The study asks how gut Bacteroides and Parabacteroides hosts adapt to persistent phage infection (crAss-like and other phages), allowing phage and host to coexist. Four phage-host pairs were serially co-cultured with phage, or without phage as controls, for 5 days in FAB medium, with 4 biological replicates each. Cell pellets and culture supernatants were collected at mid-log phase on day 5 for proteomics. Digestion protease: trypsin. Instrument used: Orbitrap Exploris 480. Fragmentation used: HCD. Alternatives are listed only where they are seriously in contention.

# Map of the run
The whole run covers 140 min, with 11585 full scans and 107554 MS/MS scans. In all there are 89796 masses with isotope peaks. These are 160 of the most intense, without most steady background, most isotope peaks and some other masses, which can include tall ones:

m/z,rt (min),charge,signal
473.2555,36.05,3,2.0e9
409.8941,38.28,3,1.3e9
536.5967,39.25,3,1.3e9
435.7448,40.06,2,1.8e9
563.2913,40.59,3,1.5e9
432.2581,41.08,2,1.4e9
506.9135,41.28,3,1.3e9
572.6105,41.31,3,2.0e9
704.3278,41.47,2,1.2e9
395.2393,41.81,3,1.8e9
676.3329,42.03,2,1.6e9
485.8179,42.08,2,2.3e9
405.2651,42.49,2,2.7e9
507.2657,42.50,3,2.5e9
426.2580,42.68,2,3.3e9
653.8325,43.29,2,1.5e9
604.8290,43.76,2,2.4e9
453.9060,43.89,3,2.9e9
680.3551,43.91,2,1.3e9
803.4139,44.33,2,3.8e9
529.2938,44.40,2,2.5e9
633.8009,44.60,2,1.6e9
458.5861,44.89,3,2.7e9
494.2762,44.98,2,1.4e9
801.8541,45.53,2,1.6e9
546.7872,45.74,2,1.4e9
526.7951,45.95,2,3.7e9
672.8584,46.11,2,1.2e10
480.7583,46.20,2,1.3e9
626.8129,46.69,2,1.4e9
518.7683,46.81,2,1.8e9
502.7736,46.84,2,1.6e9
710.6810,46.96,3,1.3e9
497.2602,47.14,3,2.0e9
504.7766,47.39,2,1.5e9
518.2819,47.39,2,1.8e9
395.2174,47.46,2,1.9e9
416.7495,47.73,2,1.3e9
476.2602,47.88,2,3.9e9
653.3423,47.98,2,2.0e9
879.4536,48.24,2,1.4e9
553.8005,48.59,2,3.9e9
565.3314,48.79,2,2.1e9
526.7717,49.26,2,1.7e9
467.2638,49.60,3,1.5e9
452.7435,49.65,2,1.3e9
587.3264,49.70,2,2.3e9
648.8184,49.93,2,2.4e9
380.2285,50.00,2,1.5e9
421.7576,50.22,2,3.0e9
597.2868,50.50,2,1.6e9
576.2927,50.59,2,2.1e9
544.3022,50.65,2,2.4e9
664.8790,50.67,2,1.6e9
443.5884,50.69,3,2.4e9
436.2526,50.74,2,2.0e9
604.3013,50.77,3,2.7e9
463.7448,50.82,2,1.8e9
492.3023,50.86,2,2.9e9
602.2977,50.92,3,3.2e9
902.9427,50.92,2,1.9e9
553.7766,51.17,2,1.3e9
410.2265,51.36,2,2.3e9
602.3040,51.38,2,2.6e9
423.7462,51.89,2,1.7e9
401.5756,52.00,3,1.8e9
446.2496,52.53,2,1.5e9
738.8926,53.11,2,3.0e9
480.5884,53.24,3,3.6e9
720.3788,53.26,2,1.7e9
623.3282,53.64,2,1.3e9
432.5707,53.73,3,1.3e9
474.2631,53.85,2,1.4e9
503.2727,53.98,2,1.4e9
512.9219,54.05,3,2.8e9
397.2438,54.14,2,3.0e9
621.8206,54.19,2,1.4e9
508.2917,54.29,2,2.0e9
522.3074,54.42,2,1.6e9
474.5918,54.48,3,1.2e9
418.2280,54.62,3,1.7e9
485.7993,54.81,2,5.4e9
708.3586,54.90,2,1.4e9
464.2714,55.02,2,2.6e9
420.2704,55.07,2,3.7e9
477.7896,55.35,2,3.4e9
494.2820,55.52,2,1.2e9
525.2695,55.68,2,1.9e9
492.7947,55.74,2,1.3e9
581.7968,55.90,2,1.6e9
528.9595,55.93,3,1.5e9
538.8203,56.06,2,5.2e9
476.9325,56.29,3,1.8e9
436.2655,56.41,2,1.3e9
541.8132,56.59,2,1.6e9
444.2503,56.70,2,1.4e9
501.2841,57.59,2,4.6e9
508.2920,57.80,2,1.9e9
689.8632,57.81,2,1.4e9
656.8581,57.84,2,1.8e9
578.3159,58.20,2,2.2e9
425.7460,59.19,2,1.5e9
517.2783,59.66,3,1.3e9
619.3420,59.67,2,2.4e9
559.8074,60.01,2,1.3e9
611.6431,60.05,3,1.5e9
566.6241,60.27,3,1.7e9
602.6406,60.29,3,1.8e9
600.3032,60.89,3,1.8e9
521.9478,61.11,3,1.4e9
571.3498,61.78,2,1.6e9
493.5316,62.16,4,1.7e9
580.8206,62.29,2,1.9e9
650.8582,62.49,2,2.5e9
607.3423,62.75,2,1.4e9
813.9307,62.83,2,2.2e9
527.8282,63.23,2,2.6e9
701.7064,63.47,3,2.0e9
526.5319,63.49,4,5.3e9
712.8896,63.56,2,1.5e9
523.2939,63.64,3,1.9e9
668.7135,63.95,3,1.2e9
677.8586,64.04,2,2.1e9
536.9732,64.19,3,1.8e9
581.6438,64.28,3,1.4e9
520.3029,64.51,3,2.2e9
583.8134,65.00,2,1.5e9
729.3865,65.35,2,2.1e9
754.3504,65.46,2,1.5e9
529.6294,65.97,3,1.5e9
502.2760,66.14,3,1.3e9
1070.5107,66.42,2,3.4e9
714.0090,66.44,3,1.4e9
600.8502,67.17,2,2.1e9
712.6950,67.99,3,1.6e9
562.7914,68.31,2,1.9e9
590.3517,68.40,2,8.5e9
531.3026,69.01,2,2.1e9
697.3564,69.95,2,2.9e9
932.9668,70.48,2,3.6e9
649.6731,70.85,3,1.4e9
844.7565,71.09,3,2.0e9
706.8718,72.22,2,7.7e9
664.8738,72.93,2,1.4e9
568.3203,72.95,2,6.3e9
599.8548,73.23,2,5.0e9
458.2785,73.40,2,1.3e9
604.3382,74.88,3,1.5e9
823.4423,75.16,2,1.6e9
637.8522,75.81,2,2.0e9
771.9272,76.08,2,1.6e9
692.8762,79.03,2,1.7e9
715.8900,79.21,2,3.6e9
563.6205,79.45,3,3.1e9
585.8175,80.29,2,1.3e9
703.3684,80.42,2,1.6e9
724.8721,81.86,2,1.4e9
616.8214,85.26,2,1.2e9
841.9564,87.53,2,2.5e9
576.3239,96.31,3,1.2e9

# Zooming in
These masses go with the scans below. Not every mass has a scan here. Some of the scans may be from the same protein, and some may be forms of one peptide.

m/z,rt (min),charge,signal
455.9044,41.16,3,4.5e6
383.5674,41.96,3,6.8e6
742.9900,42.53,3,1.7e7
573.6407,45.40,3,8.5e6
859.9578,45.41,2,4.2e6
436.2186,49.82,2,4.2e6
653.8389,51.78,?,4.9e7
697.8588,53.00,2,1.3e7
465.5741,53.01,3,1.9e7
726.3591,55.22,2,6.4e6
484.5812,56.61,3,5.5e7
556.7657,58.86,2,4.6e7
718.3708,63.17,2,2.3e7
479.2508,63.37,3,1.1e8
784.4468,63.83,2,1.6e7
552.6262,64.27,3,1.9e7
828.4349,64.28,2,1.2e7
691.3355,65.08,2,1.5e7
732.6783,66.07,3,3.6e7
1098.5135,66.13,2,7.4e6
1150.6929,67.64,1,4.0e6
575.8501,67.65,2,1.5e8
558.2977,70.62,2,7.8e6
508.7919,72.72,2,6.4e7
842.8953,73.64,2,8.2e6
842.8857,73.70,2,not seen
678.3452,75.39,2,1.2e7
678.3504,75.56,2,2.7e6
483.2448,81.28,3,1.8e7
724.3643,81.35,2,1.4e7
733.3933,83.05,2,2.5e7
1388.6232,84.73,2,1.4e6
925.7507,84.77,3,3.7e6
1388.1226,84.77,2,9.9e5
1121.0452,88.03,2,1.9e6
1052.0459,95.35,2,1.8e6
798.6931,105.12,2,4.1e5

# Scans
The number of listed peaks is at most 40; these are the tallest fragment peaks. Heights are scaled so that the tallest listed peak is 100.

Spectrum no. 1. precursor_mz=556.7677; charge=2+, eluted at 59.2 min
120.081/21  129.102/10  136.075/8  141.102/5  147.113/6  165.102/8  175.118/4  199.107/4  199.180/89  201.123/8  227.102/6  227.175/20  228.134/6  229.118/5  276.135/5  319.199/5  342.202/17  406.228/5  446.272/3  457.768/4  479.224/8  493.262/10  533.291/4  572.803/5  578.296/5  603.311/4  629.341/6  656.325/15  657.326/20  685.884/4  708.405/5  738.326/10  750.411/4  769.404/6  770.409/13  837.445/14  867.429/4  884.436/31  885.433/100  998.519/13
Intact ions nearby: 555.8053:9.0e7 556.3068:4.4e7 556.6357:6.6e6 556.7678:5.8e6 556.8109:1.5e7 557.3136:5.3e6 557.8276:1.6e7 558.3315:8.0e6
Annotated peaks:
- Imm-F, 120.081
- y1-18, 129.102
- y1, 147.113
- b3, 228.134
- y5, 479.224
- y6, 578.296
- y7, 738.326
Top candidate: AGVFC[Carbamidomethyl]VGMGSK
ID confidence: strong, 90%
Not ruled out: none
Source protein: Bifunctional 4-hydroxy-2-oxoglutarate aldolase/2-dehydro-3-deoxy-phosphogluconate aldolase (DW712_18330, A0A415MUU7, Bacteroides intestinalis)
Another precursor seems to contribute: LIDIYSSTAK (2+), giving b2 227.175, y3 319.199, b3 342.202, y4 406.228, y5 493.262, y6 656.325, y7 769.404, y8 884.436

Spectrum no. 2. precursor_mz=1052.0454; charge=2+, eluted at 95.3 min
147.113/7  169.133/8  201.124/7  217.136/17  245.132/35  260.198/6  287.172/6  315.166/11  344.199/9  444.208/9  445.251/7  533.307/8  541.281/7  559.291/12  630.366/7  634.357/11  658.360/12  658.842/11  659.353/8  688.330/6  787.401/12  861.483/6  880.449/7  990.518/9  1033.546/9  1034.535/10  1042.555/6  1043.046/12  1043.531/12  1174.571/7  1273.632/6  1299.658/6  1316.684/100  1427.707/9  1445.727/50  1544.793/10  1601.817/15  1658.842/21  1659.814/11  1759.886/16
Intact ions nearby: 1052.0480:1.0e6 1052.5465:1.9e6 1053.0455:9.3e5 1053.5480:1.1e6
Annotated peaks:
- y1, 147.113
- int. VT, 201.124
- a2, 217.136
- b2, 245.132
- y2, 260.198
- int. VTGG, 315.166
- b3, 344.199
- b4, 445.251
- y4, 533.307
- b6-18, 541.281
- b6, 559.291
- a7, 630.366
- y5, 634.357
- b7, 658.360
- y11(2+), 658.842
- b8, 787.401
- y7, 861.483
- y16(2+), 880.449
- y8, 990.518
- precursor-18(2+), 1043.046
- precursor-17(2+), 1043.531
- y11-17, 1299.658
- y11, 1316.684
- y12-18, 1427.707
- y12, 1445.727
- y13, 1544.793
- y14, 1601.817
- y15, 1658.842
- y16, 1759.886
Top candidate: LMVTGGVEPTQENLTSWIK
ID confidence: very strong, 99%
Not ruled out: none
Source protein: Bifunctional 4-hydroxy-2-oxoglutarate aldolase/2-dehydro-3-deoxy-phosphogluconate aldolase (DW712_18330, A0A415MUU7, Bacteroides intestinalis)

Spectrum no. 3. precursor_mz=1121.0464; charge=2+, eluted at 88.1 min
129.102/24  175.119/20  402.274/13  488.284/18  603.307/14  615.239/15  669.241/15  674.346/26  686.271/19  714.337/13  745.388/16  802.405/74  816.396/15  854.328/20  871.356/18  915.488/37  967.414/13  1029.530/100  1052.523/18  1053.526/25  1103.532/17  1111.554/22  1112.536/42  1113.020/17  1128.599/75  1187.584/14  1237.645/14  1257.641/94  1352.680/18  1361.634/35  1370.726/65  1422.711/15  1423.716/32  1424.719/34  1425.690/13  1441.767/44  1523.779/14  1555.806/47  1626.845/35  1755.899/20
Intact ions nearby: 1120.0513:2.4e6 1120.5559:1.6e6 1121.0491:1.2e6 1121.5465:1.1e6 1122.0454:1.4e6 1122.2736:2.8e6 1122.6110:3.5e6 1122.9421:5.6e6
Annotated peaks:
- y1, 175.119
- y4, 488.284
- y5, 603.307
- b6, 615.239
- b7-17, 669.241
- y6, 674.346
- b7, 686.271
- y7, 745.388
- y8, 802.405
- b9-17, 854.328
- b9, 871.356
- y9, 915.488
- b10-17, 967.414
- y10, 1029.530
- precursor-17(2+), 1112.536
- y11, 1128.599
- y12, 1257.641
- y13, 1370.726
- y14, 1441.767
- y15, 1555.806
- y16, 1626.845
- y17, 1755.899
Top candidate: NAN[Deamidated]GQEANALEVNLGAADELAR
ID confidence: strong, 85%
Not ruled out: N[Deamidated]ANGQEANALEVNLGAADELAR - very weak, 5%
Source protein: Ribonuclease E/G (DW712_02115, A0A139LSF9, Bacteroides intestinalis)

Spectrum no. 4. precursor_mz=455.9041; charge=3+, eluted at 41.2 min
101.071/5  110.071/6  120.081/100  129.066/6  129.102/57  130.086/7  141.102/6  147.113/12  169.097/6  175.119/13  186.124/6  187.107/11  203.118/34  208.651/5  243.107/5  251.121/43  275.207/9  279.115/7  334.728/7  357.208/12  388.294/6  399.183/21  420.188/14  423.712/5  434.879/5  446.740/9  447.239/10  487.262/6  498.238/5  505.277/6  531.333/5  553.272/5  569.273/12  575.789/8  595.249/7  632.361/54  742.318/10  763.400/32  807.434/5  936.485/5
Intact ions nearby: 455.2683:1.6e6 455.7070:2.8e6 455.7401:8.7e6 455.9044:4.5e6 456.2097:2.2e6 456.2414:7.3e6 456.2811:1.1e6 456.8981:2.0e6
Annotated peaks: none made
Top candidate: unassigned

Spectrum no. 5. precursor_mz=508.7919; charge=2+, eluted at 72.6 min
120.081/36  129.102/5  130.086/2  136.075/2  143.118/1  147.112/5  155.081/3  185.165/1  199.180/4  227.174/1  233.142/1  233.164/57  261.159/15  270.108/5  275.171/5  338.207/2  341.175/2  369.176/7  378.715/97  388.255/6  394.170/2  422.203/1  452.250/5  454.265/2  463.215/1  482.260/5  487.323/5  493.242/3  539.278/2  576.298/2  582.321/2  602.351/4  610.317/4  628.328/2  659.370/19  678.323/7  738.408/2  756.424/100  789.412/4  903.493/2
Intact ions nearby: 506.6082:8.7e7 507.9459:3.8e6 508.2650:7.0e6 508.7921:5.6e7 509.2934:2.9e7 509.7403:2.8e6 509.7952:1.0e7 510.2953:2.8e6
Annotated peaks:
- Imm-F, 120.081
- y1-18, 129.102
- y1-17, 130.086
- y1, 147.112
- int. PG, 155.081
- a2, 233.164
- b2, 261.159
- int. PGD, 270.108
- y3, 275.171
- int. PGDV, 369.176
- y8(2+), 378.715
- y4, 388.255
- y9(2+), 452.250
- int. PGDVL, 482.260
- y5, 487.323
- int. PGDVLG, 539.278
- y6, 602.351
- y7, 659.370
- y8-18, 738.408
- y8, 756.424
- y9, 903.493
Top candidate: IFPGDVLGAK
ID confidence: very strong, 99%
Not ruled out: none
Source protein: Bifunctional 4-hydroxy-2-oxoglutarate aldolase/2-dehydro-3-deoxy-phosphogluconate aldolase (DW712_18330, A0A415MUU7, Bacteroides intestinalis)

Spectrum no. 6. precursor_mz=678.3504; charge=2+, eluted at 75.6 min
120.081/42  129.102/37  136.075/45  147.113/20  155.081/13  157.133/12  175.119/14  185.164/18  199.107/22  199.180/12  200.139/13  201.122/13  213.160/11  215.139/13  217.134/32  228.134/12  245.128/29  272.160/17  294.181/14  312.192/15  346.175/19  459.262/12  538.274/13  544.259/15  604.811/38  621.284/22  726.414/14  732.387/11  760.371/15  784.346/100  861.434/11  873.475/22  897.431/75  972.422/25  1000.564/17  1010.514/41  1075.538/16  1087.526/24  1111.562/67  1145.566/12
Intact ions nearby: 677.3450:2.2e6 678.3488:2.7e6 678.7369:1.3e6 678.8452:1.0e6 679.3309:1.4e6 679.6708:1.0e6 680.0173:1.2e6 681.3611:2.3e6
Annotated peaks:
- Imm-F, 120.081
- Imm-Y, 136.075
- y1, 175.119
- int. PT, 199.107
- int. TL, 215.139
- a2, 217.134
- b2, 245.128
- int. PTL-18, 294.181
- int. PTL, 312.192
- b3, 346.175
- b4, 459.262
- y10(2+), 604.811
- y5, 621.284
- y6, 784.346
- y7, 897.431
- y8, 1010.514
- y9, 1111.562
Top candidate: FPTLIYEETSR
ID confidence: strong, 90%
Not ruled out: none
Source protein: Ribonuclease E/G (DW712_02115, A0A139LSF9, Bacteroides intestinalis)

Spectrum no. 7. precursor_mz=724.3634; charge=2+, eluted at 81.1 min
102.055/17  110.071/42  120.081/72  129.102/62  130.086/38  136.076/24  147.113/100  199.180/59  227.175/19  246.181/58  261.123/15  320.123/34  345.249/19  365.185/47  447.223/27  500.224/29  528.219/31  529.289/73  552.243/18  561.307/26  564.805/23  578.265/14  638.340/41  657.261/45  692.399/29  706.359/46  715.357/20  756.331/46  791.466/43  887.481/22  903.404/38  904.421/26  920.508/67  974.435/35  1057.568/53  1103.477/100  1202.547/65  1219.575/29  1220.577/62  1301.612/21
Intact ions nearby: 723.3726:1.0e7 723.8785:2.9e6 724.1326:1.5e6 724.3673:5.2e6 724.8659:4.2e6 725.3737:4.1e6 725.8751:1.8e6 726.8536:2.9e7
Annotated peaks:
- Imm-E, 102.055
- Imm-H, 110.071
- Imm-F, 120.081
- y1-18, 129.102
- y1-17, 130.086
- y1, 147.113
- y2, 246.181
- b3, 320.123
- y3, 345.249
- int. EVFA, 447.223
- a5, 500.224
- b5, 528.219
- y9(2+), 529.289
- b10(2+), 552.243
- y10(2+), 564.805
- y11(2+), 638.340
- b6, 657.261
- y6, 692.399
- precursor-18(2+), 715.357
- b7, 756.331
- y7, 791.466
- b8, 903.404
- y8, 920.508
- b9, 974.435
- y9, 1057.568
- b10, 1103.477
- b11, 1202.547
- b12, 1301.612
Top candidate: GDFAHEVFAEVVK
ID confidence: very strong, 99%
Not ruled out: none
Source protein: Bifunctional 4-hydroxy-2-oxoglutarate aldolase/2-dehydro-3-deoxy-phosphogluconate aldolase (DW712_18330, A0A415MUU7, Bacteroides intestinalis)

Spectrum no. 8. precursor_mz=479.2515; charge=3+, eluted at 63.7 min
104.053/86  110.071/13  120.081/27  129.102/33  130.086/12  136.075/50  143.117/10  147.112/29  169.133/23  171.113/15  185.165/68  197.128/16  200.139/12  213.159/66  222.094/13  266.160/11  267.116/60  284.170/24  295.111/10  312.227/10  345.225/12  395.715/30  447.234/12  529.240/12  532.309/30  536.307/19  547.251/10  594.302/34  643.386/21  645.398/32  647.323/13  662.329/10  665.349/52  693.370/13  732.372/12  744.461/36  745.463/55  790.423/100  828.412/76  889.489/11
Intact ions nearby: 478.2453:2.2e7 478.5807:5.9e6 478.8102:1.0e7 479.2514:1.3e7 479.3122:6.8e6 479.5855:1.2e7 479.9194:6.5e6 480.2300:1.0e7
Annotated peaks:
- Imm-M, 104.053
- Imm-H, 110.071
- Imm-F, 120.081
- y1-18, 129.102
- y1-17, 130.086
- Imm-Y, 136.075
- a2, 143.117
- y1, 147.112
- int. VP-28, 169.133
- b2, 171.113
- int. VP, 197.128
- y2-18, 266.160
- y2, 284.170
- y6(2+), 395.715
- y3, 447.234
- b6-18, 529.240
- b6, 547.251
- y4, 594.302
- y5, 693.370
- y6, 790.423
- y7, 889.489
Top candidate: IGSTGMVPVFYHK
ID confidence: very strong, 99%
Not ruled out: none
Source protein: Bifunctional 4-hydroxy-2-oxoglutarate aldolase/2-dehydro-3-deoxy-phosphogluconate aldolase (DW712_18330, A0A415MUU7, Bacteroides intestinalis)

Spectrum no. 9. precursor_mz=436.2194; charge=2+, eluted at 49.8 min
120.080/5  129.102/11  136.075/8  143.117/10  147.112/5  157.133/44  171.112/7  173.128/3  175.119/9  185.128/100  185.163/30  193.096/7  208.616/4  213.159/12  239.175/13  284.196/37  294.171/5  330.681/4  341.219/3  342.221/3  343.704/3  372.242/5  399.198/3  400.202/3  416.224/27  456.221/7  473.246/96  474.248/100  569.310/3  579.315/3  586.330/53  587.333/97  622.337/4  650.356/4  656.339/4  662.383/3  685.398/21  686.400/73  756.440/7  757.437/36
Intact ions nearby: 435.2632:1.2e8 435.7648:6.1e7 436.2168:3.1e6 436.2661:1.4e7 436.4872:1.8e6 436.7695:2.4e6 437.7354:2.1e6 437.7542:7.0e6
Annotated peaks:
- Imm-F, 120.080
- y1-18, 129.102
- y1, 147.112
- y6, 656.339
Top candidate: TNFSFAGK
ID confidence: weak, 50%
Not ruled out: QSFSFQK - very weak, 10%
Source protein: Peptidase C45 hydrolase domain-containing protein (DWZ32_10375, A0AB37ME44, Bacteroides intestinalis), if the peptide is right

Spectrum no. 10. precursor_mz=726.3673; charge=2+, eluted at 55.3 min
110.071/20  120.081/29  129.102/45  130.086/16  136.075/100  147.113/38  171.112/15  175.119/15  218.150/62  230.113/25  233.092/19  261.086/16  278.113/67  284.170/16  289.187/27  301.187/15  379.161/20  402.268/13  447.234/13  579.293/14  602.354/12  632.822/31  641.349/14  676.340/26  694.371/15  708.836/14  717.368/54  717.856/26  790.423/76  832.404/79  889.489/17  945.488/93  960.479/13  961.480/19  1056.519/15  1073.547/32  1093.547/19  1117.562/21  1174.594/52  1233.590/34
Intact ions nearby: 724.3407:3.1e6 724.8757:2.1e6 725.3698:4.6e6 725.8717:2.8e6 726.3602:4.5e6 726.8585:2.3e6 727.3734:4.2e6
Compared with scan 8, this peptide measures about 15.99 Da heavier. The peaks in common include that scan's b2, y1, y2, y3, y6 and y7.
Annotated peaks:
- Imm-H, 110.071
- Imm-F, 120.081
- y1-18, 129.102
- y1-17, 130.086
- Imm-Y, 136.075
- y1, 147.113
- b2, 171.112
- y2, 284.170
- y3, 447.234
- y5-17, 676.340
- precursor-64(2+), 694.371
- precursor-18(2+), 717.368
- precursor-17(2+), 717.856
- y6, 790.423
- y7, 889.489
- y9, 1093.547
Top candidate: IGSTGM[Oxidation]VPVFYHK
ID confidence: very strong, 99%
Not ruled out: none
Source protein: Bifunctional 4-hydroxy-2-oxoglutarate aldolase/2-dehydro-3-deoxy-phosphogluconate aldolase (DW712_18330, A0A415MUU7, Bacteroides intestinalis)
Another precursor seems to contribute: YNTQLDDAEIAAK (2+), giving y2 218.150, b2 278.113, y3 289.187, b3 379.161, y4 402.268, y8 832.404, y9 945.488, y10 1073.547, y11 1174.594

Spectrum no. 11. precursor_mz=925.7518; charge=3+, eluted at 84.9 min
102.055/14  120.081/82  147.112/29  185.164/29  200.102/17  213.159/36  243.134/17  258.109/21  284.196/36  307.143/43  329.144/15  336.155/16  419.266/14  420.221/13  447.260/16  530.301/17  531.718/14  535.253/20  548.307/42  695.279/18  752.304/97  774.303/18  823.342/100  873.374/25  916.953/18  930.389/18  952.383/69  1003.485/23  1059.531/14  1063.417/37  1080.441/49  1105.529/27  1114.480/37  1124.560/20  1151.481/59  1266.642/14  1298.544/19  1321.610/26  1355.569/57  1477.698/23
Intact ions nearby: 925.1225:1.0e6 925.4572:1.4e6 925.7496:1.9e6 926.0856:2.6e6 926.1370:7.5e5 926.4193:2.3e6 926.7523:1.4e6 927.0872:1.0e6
Annotated peaks:
- Imm-E, 102.055
- Imm-F, 120.081
- y1, 147.112
- a2, 185.164
- int. AQ, 200.102
- b2, 213.159
- int. QE, 258.109
- b3, 284.196
- y2, 307.143
- int. AQE, 329.144
- int. AYT, 336.155
- a4, 419.266
- b4, 447.260
- b5-18, 530.301
- y9-18(2+), 531.718
- y4, 535.253
- b5, 548.307
- y5, 695.279
- y6, 752.304
- y7, 823.342
- y8, 952.383
- y9-17, 1063.417
- y9, 1080.441
- b11, 1105.529
- y21(2+), 1114.480
- y10, 1151.481
- y11, 1298.544
- b13, 1321.610
- y12, 1355.569
- b15, 1477.698
Top candidate: LVAYTPGC[Carbamidomethyl]GSVSEVGFAQEAGC[Carbamidomethyl]DLC[Carbamidomethyl]K
ID confidence: very strong, 99%
Not ruled out: none
Source protein: Bifunctional 4-hydroxy-2-oxoglutarate aldolase/2-dehydro-3-deoxy-phosphogluconate aldolase (DW712_18330, A0A415MUU7, Bacteroides intestinalis)

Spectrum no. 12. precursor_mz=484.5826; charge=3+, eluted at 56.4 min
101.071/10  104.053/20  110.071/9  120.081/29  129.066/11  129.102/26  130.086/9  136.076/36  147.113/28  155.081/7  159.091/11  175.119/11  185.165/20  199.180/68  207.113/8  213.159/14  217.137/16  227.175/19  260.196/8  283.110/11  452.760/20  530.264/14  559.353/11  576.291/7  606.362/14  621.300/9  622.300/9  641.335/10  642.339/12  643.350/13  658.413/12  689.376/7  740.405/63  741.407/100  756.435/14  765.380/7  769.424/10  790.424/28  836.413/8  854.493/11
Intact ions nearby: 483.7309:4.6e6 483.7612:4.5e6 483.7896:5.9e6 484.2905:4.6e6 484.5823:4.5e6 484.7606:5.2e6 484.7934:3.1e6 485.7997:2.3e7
Annotated peaks:
- Imm-M, 104.053
- Imm-H, 110.071
- Imm-F, 120.081
- y1-18, 129.102
- y1-17, 130.086
- Imm-Y, 136.076
- y1, 147.113
- y4-18, 576.291
- y6, 790.424
Top candidate: IGSTGM[Oxidation]VPVFYHK
ID confidence: weak, 60%
Not ruled out: none
Source protein: Bifunctional 4-hydroxy-2-oxoglutarate aldolase/2-dehydro-3-deoxy-phosphogluconate aldolase (DW712_18330, A0A415MUU7, Bacteroides intestinalis), if the peptide is right

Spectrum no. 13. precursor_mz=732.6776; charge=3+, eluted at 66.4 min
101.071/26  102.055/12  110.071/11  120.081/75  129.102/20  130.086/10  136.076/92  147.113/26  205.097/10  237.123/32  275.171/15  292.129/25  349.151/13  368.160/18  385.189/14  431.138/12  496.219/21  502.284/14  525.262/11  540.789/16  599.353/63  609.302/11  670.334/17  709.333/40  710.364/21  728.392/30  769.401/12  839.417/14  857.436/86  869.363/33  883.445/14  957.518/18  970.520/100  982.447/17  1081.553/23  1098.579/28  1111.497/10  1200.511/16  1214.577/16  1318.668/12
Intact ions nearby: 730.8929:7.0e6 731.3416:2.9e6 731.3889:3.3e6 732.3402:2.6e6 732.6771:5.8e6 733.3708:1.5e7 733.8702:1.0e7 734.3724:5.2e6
Annotated peaks:
- Imm-E, 102.055
- b2-17(2+), 120.081
- y1-18, 129.102
- y1-17, 130.086
- y1, 147.113
- b6, 670.334
- y6, 709.333
- b7, 769.401
- y7, 869.363
- b8, 883.445
- y8, 982.447
- y9, 1111.497
- b11, 1214.577
Top candidate: VRPAMDVNTTEIC[Carbamidomethyl]PTC[Carbamidomethyl]FGK
ID confidence: strong, 90%
Not ruled out: none
Source protein: Ribonuclease E/G (DW712_02115, A0A139LSF9, Bacteroides intestinalis)
Another precursor seems to contribute: FGYQLEEPNIQK (2+), giving b2 205.097, y2 275.171, b3 368.160, b4 496.219, y5 599.353, b5 609.302, y6 728.392, y7 857.436, y8 970.520, y9 1098.579, y11 1318.668

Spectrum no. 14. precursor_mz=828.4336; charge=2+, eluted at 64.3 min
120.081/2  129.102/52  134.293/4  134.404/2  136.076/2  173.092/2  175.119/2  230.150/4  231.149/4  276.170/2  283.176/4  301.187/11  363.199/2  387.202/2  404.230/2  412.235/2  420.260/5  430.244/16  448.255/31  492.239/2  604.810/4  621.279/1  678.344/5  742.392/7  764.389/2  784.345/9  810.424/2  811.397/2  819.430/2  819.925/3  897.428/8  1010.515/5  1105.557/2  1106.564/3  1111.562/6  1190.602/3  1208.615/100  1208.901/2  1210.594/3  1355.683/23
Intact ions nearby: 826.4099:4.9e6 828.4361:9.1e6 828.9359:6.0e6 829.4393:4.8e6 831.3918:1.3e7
Compared with scan 6, this peptide measures about 300.17 Da heavier. Shared peaks include that scan's y1, y5, y6, y7, y8, y9 and y10(2+).
Annotated peaks:
- Imm-F, 120.081
- Imm-Y, 136.076
- b2, 173.092
- y1, 175.119
- int. TK, 230.150
- int. KF, 276.170
- b3-18, 283.176
- b3, 301.187
- y3, 363.199
- a4, 420.260
- b4-18, 430.244
- b4, 448.255
- y4, 492.239
- y10(2+), 604.810
- y5, 621.279
- y11(2+), 678.344
- y12(2+), 742.392
- y6, 784.345
- precursor-18(2+), 819.430
- precursor-17(2+), 819.925
- y7, 897.428
- y8, 1010.515
- y9, 1111.562
- y10-18, 1190.602
- y10, 1208.615
- y11, 1355.683
Top candidate: ATKFPTLIYEETSR
ID confidence: very strong, 99%
Not ruled out: none
Source protein: Ribonuclease E/G (DW712_02115, A0A139LSF9, Bacteroides intestinalis)

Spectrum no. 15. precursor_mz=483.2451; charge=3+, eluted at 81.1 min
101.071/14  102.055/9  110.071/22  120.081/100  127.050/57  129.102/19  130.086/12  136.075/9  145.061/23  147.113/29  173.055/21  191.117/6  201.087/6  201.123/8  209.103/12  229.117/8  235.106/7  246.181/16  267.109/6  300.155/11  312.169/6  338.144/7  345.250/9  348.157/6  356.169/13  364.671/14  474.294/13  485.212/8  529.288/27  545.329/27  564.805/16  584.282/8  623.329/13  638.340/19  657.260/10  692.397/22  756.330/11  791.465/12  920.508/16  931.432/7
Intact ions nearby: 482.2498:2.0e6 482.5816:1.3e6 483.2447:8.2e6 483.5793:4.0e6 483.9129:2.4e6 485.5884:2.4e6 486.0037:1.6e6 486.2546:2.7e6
Same neutral mass as scan 7, at another charge and at about the same time. Recurring here: scan 7's y2, y3, y6, y7, y8, y9(2+), y10(2+) and y11(2+).
Annotated peaks:
- Imm-E, 102.055
- Imm-H, 110.071
- Imm-F, 120.081
- y1-18, 129.102
- y1-17, 130.086
- a2, 145.061
- y1, 147.113
- b2, 173.055
- int. AE, 201.087
- int. EV-28, 201.123
- int. AH, 209.103
- int. EV, 229.117
- y2, 246.181
- int. HE, 267.109
- int. AEV, 300.155
- int. AHE, 338.144
- y3, 345.250
- int. FAE, 348.157
- int. FAH, 356.169
- y4, 474.294
- int. FAHE, 485.212
- y9(2+), 529.288
- y5, 545.329
- y10(2+), 564.805
- y11(2+), 638.340
- b6, 657.260
- y6, 692.397
- b7, 756.330
- y7, 791.465
- y8, 920.508
Top candidate: GDFAHEVFAEVVK
ID confidence: very strong, 99%
Not ruled out: none
Source protein: Bifunctional 4-hydroxy-2-oxoglutarate aldolase/2-dehydro-3-deoxy-phosphogluconate aldolase (DW712_18330, A0A415MUU7, Bacteroides intestinalis)

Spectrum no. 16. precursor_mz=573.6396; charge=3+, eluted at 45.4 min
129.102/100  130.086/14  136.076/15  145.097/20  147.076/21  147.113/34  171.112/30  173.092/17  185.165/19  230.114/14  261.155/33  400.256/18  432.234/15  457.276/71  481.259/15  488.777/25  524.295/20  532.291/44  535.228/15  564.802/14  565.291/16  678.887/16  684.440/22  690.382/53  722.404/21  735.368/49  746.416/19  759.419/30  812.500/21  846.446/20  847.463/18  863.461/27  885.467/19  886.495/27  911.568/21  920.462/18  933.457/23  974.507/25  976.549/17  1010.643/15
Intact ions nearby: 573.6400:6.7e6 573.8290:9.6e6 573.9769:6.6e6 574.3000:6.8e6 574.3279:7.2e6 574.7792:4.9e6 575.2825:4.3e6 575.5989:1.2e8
Annotated peaks:
- y1-18, 129.102
- y1-17, 130.086
- a2, 147.076
- y1, 147.113
- y4, 400.256
- y13(2+), 678.887
- y7, 684.440
- y14(2+), 722.404
- y8, 812.500
- y9, 911.568
- y10, 1010.643
Top candidate: SSTSC[Carbamidomethyl]SVVVQGVKPGVK
ID confidence: very strong, 99%
Not ruled out: none
Source protein: Peptidase C45 hydrolase domain-containing protein (DWZ32_10375, A0AB37ME44, Bacteroides intestinalis)
Another precursor seems to contribute: VALKYDPVNK (2+), giving b2 171.112, y2 261.155, y4 457.276, b6 690.382, y6 735.368, y7 863.461, y8 976.549

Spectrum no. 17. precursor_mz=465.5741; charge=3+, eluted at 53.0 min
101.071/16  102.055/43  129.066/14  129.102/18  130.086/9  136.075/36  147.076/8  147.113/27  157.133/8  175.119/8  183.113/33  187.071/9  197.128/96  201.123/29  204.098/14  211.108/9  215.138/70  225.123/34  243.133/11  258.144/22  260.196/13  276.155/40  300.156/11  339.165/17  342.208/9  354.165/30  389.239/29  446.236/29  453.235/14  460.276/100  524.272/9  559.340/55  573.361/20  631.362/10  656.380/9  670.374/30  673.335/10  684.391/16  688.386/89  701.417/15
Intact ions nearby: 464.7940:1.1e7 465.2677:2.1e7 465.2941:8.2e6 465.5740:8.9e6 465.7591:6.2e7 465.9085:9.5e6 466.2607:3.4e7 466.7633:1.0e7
Annotated peaks:
- Imm-E, 102.055
- Imm-Y, 136.075
- y1, 175.119
- y4, 446.236
- b6, 673.335
Top candidate: C[Carbamidomethyl]KEALAYIAEAR
ID confidence: moderate, 65%
Not ruled out: EVYEEIDKLEK - very weak, 15%
Source protein: Bifunctional 4-hydroxy-2-oxoglutarate aldolase/2-dehydro-3-deoxy-phosphogluconate aldolase (DW712_18330, A0A415MUU7, Bacteroides intestinalis), if the peptide is right

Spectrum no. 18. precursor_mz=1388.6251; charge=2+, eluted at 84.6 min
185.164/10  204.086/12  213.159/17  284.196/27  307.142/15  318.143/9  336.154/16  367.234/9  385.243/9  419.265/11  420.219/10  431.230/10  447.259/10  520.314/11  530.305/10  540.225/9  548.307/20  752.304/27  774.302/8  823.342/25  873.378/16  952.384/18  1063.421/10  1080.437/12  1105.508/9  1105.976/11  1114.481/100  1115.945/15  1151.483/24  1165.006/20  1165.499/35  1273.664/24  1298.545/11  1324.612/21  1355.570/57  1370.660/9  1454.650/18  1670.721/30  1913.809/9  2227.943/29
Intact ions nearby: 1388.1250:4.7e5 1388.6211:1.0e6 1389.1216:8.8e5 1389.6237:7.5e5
Annotated peaks:
- a2, 185.164
- b2, 213.159
- b3, 284.196
- y2, 307.142
- int. AYT-18, 318.143
- int. AYT, 336.154
- a4, 419.265
- b4, 447.259
- a5, 520.314
- b5, 548.307
- y6, 752.304
- y7, 823.342
- y8, 952.384
- y9-17, 1063.421
- y9, 1080.437
- y21(2+), 1114.481
- y10, 1151.483
- y22(2+), 1165.006
- y22(2+) isotope, 1165.499
- y11, 1298.545
- y12, 1355.570
- y13, 1454.650
- y15, 1670.721
- y21, 2227.943
Top candidate: LVAYTPGC[Carbamidomethyl]GSVSEVGFAQEAGC[Carbamidomethyl]DLC[Carbamidomethyl]K selected as M+1
ID confidence: very strong, 99%
Not ruled out: none
Source protein: Bifunctional 4-hydroxy-2-oxoglutarate aldolase/2-dehydro-3-deoxy-phosphogluconate aldolase (DW712_18330, A0A415MUU7, Bacteroides intestinalis)

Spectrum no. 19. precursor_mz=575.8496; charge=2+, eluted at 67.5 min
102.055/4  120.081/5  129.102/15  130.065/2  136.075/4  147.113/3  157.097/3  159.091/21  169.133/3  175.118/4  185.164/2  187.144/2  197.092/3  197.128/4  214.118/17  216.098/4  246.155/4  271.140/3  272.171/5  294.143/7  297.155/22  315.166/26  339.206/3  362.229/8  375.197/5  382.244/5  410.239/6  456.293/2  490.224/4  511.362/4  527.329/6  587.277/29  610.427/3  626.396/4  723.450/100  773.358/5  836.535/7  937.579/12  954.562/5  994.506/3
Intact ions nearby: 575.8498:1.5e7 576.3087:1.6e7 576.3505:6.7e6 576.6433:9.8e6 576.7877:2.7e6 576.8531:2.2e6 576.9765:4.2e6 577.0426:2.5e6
Annotated peaks:
- int. PV-28, 169.133
- y1, 175.118
- b2-17, 197.092
- int. PV, 197.128
- b2, 214.118
- int. NT, 216.098
- y2, 272.171
- b3-18, 297.155
- b3, 315.166
- y7(2+), 362.229
- b4-18, 410.239
- y4, 456.293
- y5, 527.329
- y6, 626.396
- y7, 723.450
- y8, 836.535
- y9, 937.579
Top candidate: VNTLPVAAIPR
ID confidence: very strong, 99%
Not ruled out: none
Source protein: Mercuric reductase (merA_2, A0A6N2UAH5, Bacteroides intestinalis)

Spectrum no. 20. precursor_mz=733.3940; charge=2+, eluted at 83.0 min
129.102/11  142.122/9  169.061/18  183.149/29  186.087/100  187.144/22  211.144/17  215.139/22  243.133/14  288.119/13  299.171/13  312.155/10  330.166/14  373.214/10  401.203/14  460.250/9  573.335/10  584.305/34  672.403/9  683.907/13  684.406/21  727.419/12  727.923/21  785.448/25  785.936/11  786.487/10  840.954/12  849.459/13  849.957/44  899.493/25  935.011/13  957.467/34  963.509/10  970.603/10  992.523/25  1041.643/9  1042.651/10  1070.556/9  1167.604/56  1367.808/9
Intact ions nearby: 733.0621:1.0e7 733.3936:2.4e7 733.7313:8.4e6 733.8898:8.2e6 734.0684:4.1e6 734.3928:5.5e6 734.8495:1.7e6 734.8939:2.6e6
Annotated peaks:
- y1-18, 129.102
- b2-17, 169.061
- b2, 186.087
- b3, 299.171
- y10(2+), 584.305
- y8, 957.467
- y9, 1070.556
- y10, 1167.604
Top candidate: GQLPIYDNFGITK
ID confidence: strong, 90%
Not ruled out: none
Source protein: Ribonuclease E/G (DW712_02115, A0A139LSF9, Bacteroides intestinalis)
Another precursor seems to contribute: LTDAVEDSPLDAGKLVLSPTR (3+), giving b2 215.139, b3 330.166, b4 401.203, y4 460.250, y5 573.335, y6 672.403, y9 970.603, y10 1041.643

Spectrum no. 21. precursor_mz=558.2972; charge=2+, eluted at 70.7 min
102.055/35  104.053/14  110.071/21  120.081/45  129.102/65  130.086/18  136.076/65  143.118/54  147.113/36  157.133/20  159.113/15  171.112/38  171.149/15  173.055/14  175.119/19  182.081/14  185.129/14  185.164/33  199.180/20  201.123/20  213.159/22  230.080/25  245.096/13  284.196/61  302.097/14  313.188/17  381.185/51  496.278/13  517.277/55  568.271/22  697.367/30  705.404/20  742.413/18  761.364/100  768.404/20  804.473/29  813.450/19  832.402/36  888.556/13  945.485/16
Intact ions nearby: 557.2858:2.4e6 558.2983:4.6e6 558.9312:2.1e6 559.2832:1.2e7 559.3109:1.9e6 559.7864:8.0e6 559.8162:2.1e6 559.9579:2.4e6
Annotated peaks:
- Imm-M, 104.053
- y1-18, 129.102
- y1-17, 130.086
- a2, 143.118
- y1, 147.113
- int. LA-28, 157.133
- b2, 171.112
- int. LA, 185.129
- int. PM[Oxidation], 245.096
- b3, 284.196
- y6(2+), 381.185
- y4, 517.277
- y6-64, 697.367
- y6, 761.364
- y7-64, 768.404
- y7, 832.402
- y8, 945.485
Top candidate: GLLAPM[Oxidation]PWSK
ID confidence: very strong, 99%
Not ruled out: none
Source protein: Bifunctional 4-hydroxy-2-oxoglutarate aldolase/2-dehydro-3-deoxy-phosphogluconate aldolase (DW712_18330, A0A415MUU7, Bacteroides intestinalis)

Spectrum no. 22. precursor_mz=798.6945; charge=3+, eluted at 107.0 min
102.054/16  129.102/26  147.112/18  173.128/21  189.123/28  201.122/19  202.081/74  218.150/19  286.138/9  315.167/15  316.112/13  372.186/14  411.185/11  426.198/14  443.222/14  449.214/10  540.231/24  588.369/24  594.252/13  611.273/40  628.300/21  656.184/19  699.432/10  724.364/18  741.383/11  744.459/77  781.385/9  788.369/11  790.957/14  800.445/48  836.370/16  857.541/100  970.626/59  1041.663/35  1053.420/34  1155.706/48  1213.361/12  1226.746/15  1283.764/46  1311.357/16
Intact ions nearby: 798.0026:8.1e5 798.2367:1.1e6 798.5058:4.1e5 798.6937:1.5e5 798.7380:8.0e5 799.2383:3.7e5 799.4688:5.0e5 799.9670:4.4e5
Annotated peaks: none made
Top candidate: unknown
A peptide near this m/z would explain some peaks: SNLGANAILGVSLAVAK (2+), giving y1 147.112, b2 202.081, y2 218.150, b3 315.167, b4 372.186, b5 443.222, y6 588.369, y8 744.459, y9 857.541, y10 970.626, y11 1041.663, y12 1155.706, y13 1226.746, y14 1283.764

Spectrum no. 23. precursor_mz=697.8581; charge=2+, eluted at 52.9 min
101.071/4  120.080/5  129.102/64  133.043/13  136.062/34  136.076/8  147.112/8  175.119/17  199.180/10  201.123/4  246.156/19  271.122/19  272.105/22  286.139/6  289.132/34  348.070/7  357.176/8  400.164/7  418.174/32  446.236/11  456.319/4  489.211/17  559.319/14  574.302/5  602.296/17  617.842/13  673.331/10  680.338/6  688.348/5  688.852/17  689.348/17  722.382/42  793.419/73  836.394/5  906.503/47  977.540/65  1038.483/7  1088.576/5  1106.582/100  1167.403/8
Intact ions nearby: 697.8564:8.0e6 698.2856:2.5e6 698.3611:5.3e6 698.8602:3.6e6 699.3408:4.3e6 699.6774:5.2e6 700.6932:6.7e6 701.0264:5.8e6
Annotated peaks:
- a1, 133.043
- Imm-Y, 136.076
- y1, 175.119
- y2, 246.156
- b2-18, 271.122
- b2-17, 272.105
- b2, 289.132
- b3-18, 400.164
- b3, 418.174
- y4, 446.236
- b4, 489.211
- y5, 559.319
- a5, 574.302
- b5, 602.296
- y11(2+), 617.842
- b6, 673.331
- precursor-18(2+), 688.852
- precursor-17(2+), 689.348
- y6, 722.382
- y7, 793.419
- b7, 836.394
- y8, 906.503
- y9, 977.540
- y10-18, 1088.576
- y10, 1106.582
Top candidate: C[Carbamidomethyl]KEALAYIAEAR
ID confidence: very strong, 99%
Not ruled out: none
Source protein: Bifunctional 4-hydroxy-2-oxoglutarate aldolase/2-dehydro-3-deoxy-phosphogluconate aldolase (DW712_18330, A0A415MUU7, Bacteroides intestinalis)

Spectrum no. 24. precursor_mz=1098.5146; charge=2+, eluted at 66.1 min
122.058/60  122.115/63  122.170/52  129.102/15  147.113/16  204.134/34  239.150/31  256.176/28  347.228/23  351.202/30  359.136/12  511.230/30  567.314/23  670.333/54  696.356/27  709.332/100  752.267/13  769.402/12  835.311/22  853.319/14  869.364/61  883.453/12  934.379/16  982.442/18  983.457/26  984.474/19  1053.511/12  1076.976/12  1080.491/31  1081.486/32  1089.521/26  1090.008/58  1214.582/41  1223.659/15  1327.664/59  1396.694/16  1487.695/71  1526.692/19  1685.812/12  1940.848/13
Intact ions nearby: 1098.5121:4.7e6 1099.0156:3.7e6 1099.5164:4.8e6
Same neutral mass as scan 13, at another charge and at about the same time. Shared peaks include that scan's b6, b7, b8, b11, y1, y6, y7 and y8.
Annotated peaks:
- y1-18, 129.102
- y1, 147.113
- y2, 204.134
- b2-17, 239.150
- b2, 256.176
- y3, 351.202
- int. C[Carbamidomethyl]PT, 359.136
- y4, 511.230
- b6, 670.333
- y6, 709.332
- b7, 769.402
- y7, 869.364
- b8, 883.453
- y8, 982.442
- precursor-17(2+), 1090.008
- b11, 1214.582
- b12, 1327.664
- b13, 1487.695
- y13, 1526.692
- y17, 1940.848
Top candidate: VRPAMDVNTTEIC[Carbamidomethyl]PTC[Carbamidomethyl]FGK
ID confidence: very strong, 99%
Not ruled out: none
Source protein: Ribonuclease E/G (DW712_02115, A0A139LSF9, Bacteroides intestinalis)

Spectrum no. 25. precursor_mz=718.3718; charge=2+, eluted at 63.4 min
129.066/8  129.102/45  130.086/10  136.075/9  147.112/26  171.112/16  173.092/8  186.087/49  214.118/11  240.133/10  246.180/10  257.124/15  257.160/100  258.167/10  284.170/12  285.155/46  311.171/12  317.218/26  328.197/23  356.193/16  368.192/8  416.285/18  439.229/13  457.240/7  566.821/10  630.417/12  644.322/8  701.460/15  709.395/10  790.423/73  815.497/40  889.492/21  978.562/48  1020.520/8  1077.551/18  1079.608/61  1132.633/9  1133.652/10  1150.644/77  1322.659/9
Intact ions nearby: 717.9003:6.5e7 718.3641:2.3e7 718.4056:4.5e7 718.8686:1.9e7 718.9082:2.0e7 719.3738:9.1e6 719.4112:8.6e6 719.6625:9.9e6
Same neutral mass as scan 8, at another charge and at about the same time. Shared peaks include that scan's b2, y1, y2, y6 and y7.
Annotated peaks:
- y1-18, 129.102
- y1-17, 130.086
- Imm-Y, 136.075
- y1, 147.112
- b2, 171.112
- b3-18, 240.133
- y2, 284.170
- int. PVFYH, 644.322
- y6, 790.423
- y7, 889.492
- y8, 1020.520
- y9, 1077.551
- y12, 1322.659
Top candidate: IGSTGMVPVFYHK
ID confidence: very strong, 99%
Not ruled out: none
Source protein: Bifunctional 4-hydroxy-2-oxoglutarate aldolase/2-dehydro-3-deoxy-phosphogluconate aldolase (DW712_18330, A0A415MUU7, Bacteroides intestinalis)
Another precursor seems to contribute: AGGVATYNATLVAVK (2+), giving b2 129.066, b3 186.087, y2 246.180, b4 285.155, y3 317.218, b5 356.193, y4 416.285, b6 457.240, y6 630.417, y8 815.497, y9 978.562, y10 1079.608, y11 1150.644

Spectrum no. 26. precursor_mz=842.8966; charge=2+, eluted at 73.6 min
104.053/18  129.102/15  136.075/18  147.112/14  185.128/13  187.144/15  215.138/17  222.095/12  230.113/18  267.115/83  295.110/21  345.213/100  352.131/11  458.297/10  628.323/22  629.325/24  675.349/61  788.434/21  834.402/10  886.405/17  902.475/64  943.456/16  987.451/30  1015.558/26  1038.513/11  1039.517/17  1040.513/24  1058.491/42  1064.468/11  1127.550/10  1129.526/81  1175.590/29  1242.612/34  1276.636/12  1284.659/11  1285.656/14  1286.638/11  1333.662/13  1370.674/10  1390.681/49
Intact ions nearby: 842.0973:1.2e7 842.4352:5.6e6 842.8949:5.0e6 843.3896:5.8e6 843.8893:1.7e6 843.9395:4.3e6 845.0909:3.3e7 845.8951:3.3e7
Annotated peaks:
- Imm-M, 104.053
- y1-18, 129.102
- Imm-Y, 136.075
- y1, 147.112
- a2, 267.115
- b2, 295.110
- y3, 345.213
- b3, 352.131
- y4, 458.297
- y6, 675.349
- y7, 788.434
- y8, 902.475
- y9, 1015.558
- y10, 1175.590
- y11, 1276.636
- y12, 1333.662
- y13, 1390.681
Top candidate: MYGGTC[Carbamidomethyl]INIGC[Carbamidomethyl]IPTK
ID confidence: very strong, 99%
Not ruled out: none
Source protein: Mercuric reductase (merA_2, A0A6N2UAH5, Bacteroides intestinalis)
Another precursor seems to contribute: TLTQIAATTEGNYFR (2+), giving b2 215.138, y7 886.405, y8 987.451, y9 1058.491, y10 1129.526, y11 1242.612, y12 1370.674

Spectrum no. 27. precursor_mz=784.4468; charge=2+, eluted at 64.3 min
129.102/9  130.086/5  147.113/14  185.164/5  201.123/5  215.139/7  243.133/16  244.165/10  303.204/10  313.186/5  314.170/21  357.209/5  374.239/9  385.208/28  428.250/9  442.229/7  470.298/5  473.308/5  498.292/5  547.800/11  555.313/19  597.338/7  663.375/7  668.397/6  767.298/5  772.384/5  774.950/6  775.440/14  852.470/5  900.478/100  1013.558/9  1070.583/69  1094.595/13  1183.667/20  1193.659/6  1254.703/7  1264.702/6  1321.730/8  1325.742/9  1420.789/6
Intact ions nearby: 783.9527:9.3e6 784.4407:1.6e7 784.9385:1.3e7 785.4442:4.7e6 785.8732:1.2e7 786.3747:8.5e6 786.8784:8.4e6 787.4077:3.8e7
Annotated peaks:
- y1-18, 129.102
- y1-17, 130.086
- y1, 147.113
- y3, 303.204
- y4-17, 357.209
- y4, 374.239
- y5, 473.308
- b10(2+), 547.800
- b11(2+), 597.338
- precursor-18(2+), 774.950
- precursor-17(2+), 775.440
- b8, 852.470
- b10, 1094.595
- b11, 1193.659
- b12, 1264.702
- b13, 1321.730
- b14, 1420.789
Top candidate: RPNISGLNLEVAGVK selected as M+1
ID confidence: strong, 90%
Not ruled out: none
Source protein: Mercuric reductase (merA_2, A0A6N2UAH5, Bacteroides intestinalis)

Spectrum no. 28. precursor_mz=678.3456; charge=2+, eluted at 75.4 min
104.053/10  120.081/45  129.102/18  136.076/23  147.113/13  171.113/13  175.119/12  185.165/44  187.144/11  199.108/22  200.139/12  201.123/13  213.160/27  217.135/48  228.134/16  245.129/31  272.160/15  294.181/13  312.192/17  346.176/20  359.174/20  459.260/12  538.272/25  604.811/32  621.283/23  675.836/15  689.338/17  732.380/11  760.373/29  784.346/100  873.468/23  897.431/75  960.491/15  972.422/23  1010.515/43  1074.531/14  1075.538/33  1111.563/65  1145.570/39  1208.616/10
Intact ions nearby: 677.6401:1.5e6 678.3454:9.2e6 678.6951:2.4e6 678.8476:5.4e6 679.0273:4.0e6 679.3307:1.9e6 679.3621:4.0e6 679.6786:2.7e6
Same precursor as scan 6 and at about the same time. Shared peaks include scan 6's b4, y1, y5, y6, y7, y8, y9 and y10(2+).
Annotated peaks:
- Imm-F, 120.081
- Imm-Y, 136.076
- int. PT-28, 171.113
- y1, 175.119
- int. PT, 199.108
- a2, 217.135
- b2, 245.129
- int. PTL-18, 294.181
- int. PTL, 312.192
- b3, 346.176
- b4, 459.260
- y10(2+), 604.811
- y5, 621.283
- y6, 784.346
- y7, 897.431
- y8, 1010.515
- y9, 1111.563
- y10, 1208.616
Top candidate: FPTLIYEETSR
ID confidence: very strong, 99%
Not ruled out: none
Source protein: Ribonuclease E/G (DW712_02115, A0A139LSF9, Bacteroides intestinalis)

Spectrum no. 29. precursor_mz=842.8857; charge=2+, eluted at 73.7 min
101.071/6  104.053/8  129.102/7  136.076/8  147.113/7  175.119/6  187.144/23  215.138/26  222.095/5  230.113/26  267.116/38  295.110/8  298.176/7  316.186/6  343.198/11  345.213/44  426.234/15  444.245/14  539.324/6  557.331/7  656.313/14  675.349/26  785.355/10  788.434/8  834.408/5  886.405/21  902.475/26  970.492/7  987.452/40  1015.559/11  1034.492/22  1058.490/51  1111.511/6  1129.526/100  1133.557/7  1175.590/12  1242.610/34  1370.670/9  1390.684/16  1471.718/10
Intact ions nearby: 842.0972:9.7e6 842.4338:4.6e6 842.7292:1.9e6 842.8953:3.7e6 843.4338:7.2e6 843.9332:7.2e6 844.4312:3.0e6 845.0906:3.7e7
The same precursor as scan 26 and at about the same time. Shared peaks include that scan's y1, y3, y6, y7, y8, y9, y10 and y13.
Annotated peaks:
- Imm-M, 104.053
- y1-18, 129.102
- Imm-Y, 136.076
- y1, 147.113
- a2, 267.116
- b2, 295.110
- y3, 345.213
- y6, 675.349
- y7, 788.434
- y8, 902.475
- y9, 1015.559
- y10, 1175.590
- y13, 1390.684
Top candidate: MYGGTC[Carbamidomethyl]INIGC[Carbamidomethyl]IPTK
ID confidence: strong, 90%
Not ruled out: none
Source protein: Mercuric reductase (merA_2, A0A6N2UAH5, Bacteroides intestinalis)

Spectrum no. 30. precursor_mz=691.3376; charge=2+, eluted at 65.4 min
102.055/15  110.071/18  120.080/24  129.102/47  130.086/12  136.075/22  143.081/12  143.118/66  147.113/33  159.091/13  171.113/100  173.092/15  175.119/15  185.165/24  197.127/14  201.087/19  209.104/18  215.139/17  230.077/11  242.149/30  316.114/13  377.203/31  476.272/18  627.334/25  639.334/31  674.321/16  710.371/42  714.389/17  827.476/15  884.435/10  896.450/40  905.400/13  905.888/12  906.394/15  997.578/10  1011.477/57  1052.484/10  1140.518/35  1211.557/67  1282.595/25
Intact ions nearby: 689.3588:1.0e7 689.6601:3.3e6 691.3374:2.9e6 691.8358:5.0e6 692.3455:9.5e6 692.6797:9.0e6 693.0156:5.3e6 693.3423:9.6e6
Annotated peaks:
- Imm-E, 102.055
- y1-18, 129.102
- y1-17, 130.086
- Imm-Y, 136.075
- int. AA, 143.081
- a2, 143.118
- y1, 147.113
- Imm-W, 159.091
- b2, 171.113
- int. AE-28, 173.092
- int. AE, 201.087
- b3, 242.149
- int. AED, 316.114
- y3, 377.203
- y4, 476.272
- y5, 639.334
- y6, 710.371
- y7, 896.450
- b8, 906.394
- y8, 1011.477
- y9, 1140.518
- y10, 1211.557
- y11, 1282.595
Top candidate: VAAEDWAYVTEK
ID confidence: very strong, 99%
Not ruled out: none
Source protein: Bifunctional 4-hydroxy-2-oxoglutarate aldolase/2-dehydro-3-deoxy-phosphogluconate aldolase (DW712_18330, A0A415MUU7, Bacteroides intestinalis)

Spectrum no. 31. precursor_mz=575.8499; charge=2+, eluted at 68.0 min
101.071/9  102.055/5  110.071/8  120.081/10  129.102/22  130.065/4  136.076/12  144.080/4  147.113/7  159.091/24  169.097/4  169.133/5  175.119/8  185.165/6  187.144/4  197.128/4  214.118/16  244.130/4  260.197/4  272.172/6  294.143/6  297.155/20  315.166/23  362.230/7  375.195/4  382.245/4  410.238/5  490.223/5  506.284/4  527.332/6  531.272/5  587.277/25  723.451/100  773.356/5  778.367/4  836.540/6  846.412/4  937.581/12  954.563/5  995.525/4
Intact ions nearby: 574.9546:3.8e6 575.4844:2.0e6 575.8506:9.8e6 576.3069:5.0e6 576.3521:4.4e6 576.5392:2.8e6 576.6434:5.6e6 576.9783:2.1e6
The same precursor as scan 19 and at about the same time. Recurring here: that scan's b3, y1, y2, y5, y7, y7(2+), y8 and y9.
Annotated peaks:
- int. PV-28, 169.133
- y1, 175.119
- int. PV, 197.128
- b2, 214.118
- y2, 272.172
- b3-18, 297.155
- b3, 315.166
- y7(2+), 362.230
- b4-18, 410.238
- y5, 527.332
- y7, 723.451
- y8, 836.540
- y9, 937.581
Top candidate: VNTLPVAAIPR
ID confidence: very strong, 99%
Not ruled out: none
Source protein: Mercuric reductase (merA_2, A0A6N2UAH5, Bacteroides intestinalis)

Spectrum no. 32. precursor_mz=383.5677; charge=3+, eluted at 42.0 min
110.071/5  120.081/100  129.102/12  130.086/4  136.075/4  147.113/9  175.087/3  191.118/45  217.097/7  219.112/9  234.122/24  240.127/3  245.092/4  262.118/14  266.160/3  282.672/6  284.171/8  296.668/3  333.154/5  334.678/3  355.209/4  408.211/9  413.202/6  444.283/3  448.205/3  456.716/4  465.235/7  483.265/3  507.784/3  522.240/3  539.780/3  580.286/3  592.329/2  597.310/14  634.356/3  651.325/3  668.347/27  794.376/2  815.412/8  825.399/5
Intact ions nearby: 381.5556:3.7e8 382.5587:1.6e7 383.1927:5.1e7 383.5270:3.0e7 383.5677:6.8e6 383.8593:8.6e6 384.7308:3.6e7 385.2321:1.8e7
Annotated peaks:
- Imm-H, 110.071
- y1-18, 129.102
- y1-17, 130.086
- y1, 147.113
- b4(2+), 240.127
- b5(2+), 296.668
- y4, 444.283
- b5, 592.329
Top candidate: ARHNILPLSK
ID confidence: strong, 90%
Not ruled out: none
Source protein: Ribonuclease E/G (DW712_02115, A0A139LSF9, Bacteroides intestinalis)
Another precursor seems to contribute: AFNFANQAHK (3+), giving b2 219.112, y2 284.171, b3 333.154, y3 355.209, y4 483.265, y5 597.310, y6 668.347, y7 815.412

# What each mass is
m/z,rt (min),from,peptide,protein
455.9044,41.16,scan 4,unlabelled,-
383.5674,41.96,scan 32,ARHNILPLSK,Ribonuclease E/G (A0A139LSF9)
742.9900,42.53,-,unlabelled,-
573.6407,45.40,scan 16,SSTSC[Carbamidomethyl]SVVVQGVKPGVK,Peptidase C45 hydrolase domain-containing protein (A0AB37ME44)
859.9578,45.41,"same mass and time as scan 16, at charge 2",SSTSC[Carbamidomethyl]SVVVQGVKPGVK,Peptidase C45 hydrolase domain-containing protein (A0AB37ME44)
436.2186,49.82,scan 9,TNFSFAGK (only a guess),"Peptidase C45 hydrolase domain-containing protein (A0AB37ME44), if the peptide is right"
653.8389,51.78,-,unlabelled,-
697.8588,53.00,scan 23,C[Carbamidomethyl]KEALAYIAEAR,Bifunctional 4-hydroxy-2-oxoglutarate aldolase/2-dehydro-3-deoxy-phosphogluconate aldolase (A0A415MUU7)
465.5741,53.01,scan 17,C[Carbamidomethyl]KEALAYIAEAR (uncertain),"Bifunctional 4-hydroxy-2-oxoglutarate aldolase/2-dehydro-3-deoxy-phosphogluconate aldolase (A0A415MUU7), if the peptide is right"
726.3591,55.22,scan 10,IGSTGM[Oxidation]VPVFYHK,Bifunctional 4-hydroxy-2-oxoglutarate aldolase/2-dehydro-3-deoxy-phosphogluconate aldolase (A0A415MUU7)
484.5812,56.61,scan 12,IGSTGM[Oxidation]VPVFYHK (uncertain),"Bifunctional 4-hydroxy-2-oxoglutarate aldolase/2-dehydro-3-deoxy-phosphogluconate aldolase (A0A415MUU7), if the peptide is right"
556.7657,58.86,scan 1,AGVFC[Carbamidomethyl]VGMGSK,Bifunctional 4-hydroxy-2-oxoglutarate aldolase/2-dehydro-3-deoxy-phosphogluconate aldolase (A0A415MUU7)
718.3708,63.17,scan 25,IGSTGMVPVFYHK,Bifunctional 4-hydroxy-2-oxoglutarate aldolase/2-dehydro-3-deoxy-phosphogluconate aldolase (A0A415MUU7)
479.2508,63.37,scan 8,IGSTGMVPVFYHK,Bifunctional 4-hydroxy-2-oxoglutarate aldolase/2-dehydro-3-deoxy-phosphogluconate aldolase (A0A415MUU7)
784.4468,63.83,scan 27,RPNISGLNLEVAGVK selected as M+1,Mercuric reductase (A0A6N2UAH5)
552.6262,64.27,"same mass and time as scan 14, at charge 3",ATKFPTLIYEETSR,Ribonuclease E/G (A0A139LSF9)
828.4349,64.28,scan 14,ATKFPTLIYEETSR,Ribonuclease E/G (A0A139LSF9)
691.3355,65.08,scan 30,VAAEDWAYVTEK,Bifunctional 4-hydroxy-2-oxoglutarate aldolase/2-dehydro-3-deoxy-phosphogluconate aldolase (A0A415MUU7)
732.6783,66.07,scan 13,VRPAMDVNTTEIC[Carbamidomethyl]PTC[Carbamidomethyl]FGK,Ribonuclease E/G (A0A139LSF9)
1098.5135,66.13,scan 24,VRPAMDVNTTEIC[Carbamidomethyl]PTC[Carbamidomethyl]FGK,Ribonuclease E/G (A0A139LSF9)
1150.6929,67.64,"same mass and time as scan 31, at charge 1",VNTLPVAAIPR,Mercuric reductase (A0A6N2UAH5)
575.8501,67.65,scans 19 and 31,VNTLPVAAIPR,Mercuric reductase (A0A6N2UAH5)
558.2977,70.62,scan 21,GLLAPM[Oxidation]PWSK,Bifunctional 4-hydroxy-2-oxoglutarate aldolase/2-dehydro-3-deoxy-phosphogluconate aldolase (A0A415MUU7)
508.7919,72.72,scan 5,IFPGDVLGAK,Bifunctional 4-hydroxy-2-oxoglutarate aldolase/2-dehydro-3-deoxy-phosphogluconate aldolase (A0A415MUU7)
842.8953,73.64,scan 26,MYGGTC[Carbamidomethyl]INIGC[Carbamidomethyl]IPTK,Mercuric reductase (A0A6N2UAH5)
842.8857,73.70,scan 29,MYGGTC[Carbamidomethyl]INIGC[Carbamidomethyl]IPTK,Mercuric reductase (A0A6N2UAH5)
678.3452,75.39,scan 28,FPTLIYEETSR,Ribonuclease E/G (A0A139LSF9)
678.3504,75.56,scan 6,FPTLIYEETSR,Ribonuclease E/G (A0A139LSF9)
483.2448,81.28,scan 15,GDFAHEVFAEVVK,Bifunctional 4-hydroxy-2-oxoglutarate aldolase/2-dehydro-3-deoxy-phosphogluconate aldolase (A0A415MUU7)
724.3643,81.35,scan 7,GDFAHEVFAEVVK,Bifunctional 4-hydroxy-2-oxoglutarate aldolase/2-dehydro-3-deoxy-phosphogluconate aldolase (A0A415MUU7)
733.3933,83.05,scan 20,GQLPIYDNFGITK,Ribonuclease E/G (A0A139LSF9)
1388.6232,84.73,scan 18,LVAYTPGC[Carbamidomethyl]GSVSEVGFAQEAGC[Carbamidomethyl]DLC[Carbamidomethyl]K selected as M+1,Bifunctional 4-hydroxy-2-oxoglutarate aldolase/2-dehydro-3-deoxy-phosphogluconate aldolase (A0A415MUU7)
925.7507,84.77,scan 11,LVAYTPGC[Carbamidomethyl]GSVSEVGFAQEAGC[Carbamidomethyl]DLC[Carbamidomethyl]K,Bifunctional 4-hydroxy-2-oxoglutarate aldolase/2-dehydro-3-deoxy-phosphogluconate aldolase (A0A415MUU7)
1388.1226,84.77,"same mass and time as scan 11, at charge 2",LVAYTPGC[Carbamidomethyl]GSVSEVGFAQEAGC[Carbamidomethyl]DLC[Carbamidomethyl]K,Bifunctional 4-hydroxy-2-oxoglutarate aldolase/2-dehydro-3-deoxy-phosphogluconate aldolase (A0A415MUU7)
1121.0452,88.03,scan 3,NAN[Deamidated]GQEANALEVNLGAADELAR (site uncertain),Ribonuclease E/G (A0A139LSF9)
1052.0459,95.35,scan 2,LMVTGGVEPTQENLTSWIK,Bifunctional 4-hydroxy-2-oxoglutarate aldolase/2-dehydro-3-deoxy-phosphogluconate aldolase (A0A415MUU7)
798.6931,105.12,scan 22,unlabelled,-

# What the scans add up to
- Scans 1, 2, 5, 7, 8, 10, 11, 15, 18, 21, 23, 25 and 30: 9 peptides of Bifunctional 4-hydroxy-2-oxoglutarate aldolase/2-dehydro-3-deoxy-phosphogluconate aldolase (DW712_18330, A0A415MUU7, Bacteroides intestinalis). These scans cover residues 13-25, 51-63, 113-148, 152-191 and 198-221 of its 222 residues. Scans 12 and 17 may belong here too.
- Scans 3, 6, 13, 14, 20, 24, 28 and 32: 6 peptides of Ribonuclease E/G (DW712_02115, A0A139LSF9, Bacteroides intestinalis). These scans cover residues 222-235, 282-294, 333-354, 394-403 and 414-432 of its 524 residues.
- Scans 19, 26, 27, 29 and 31: 3 peptides of Mercuric reductase (merA_2, A0A6N2UAH5, Bacteroides intestinalis). These scans cover residues 38-52, 265-279 and 369-379 of its 451 residues.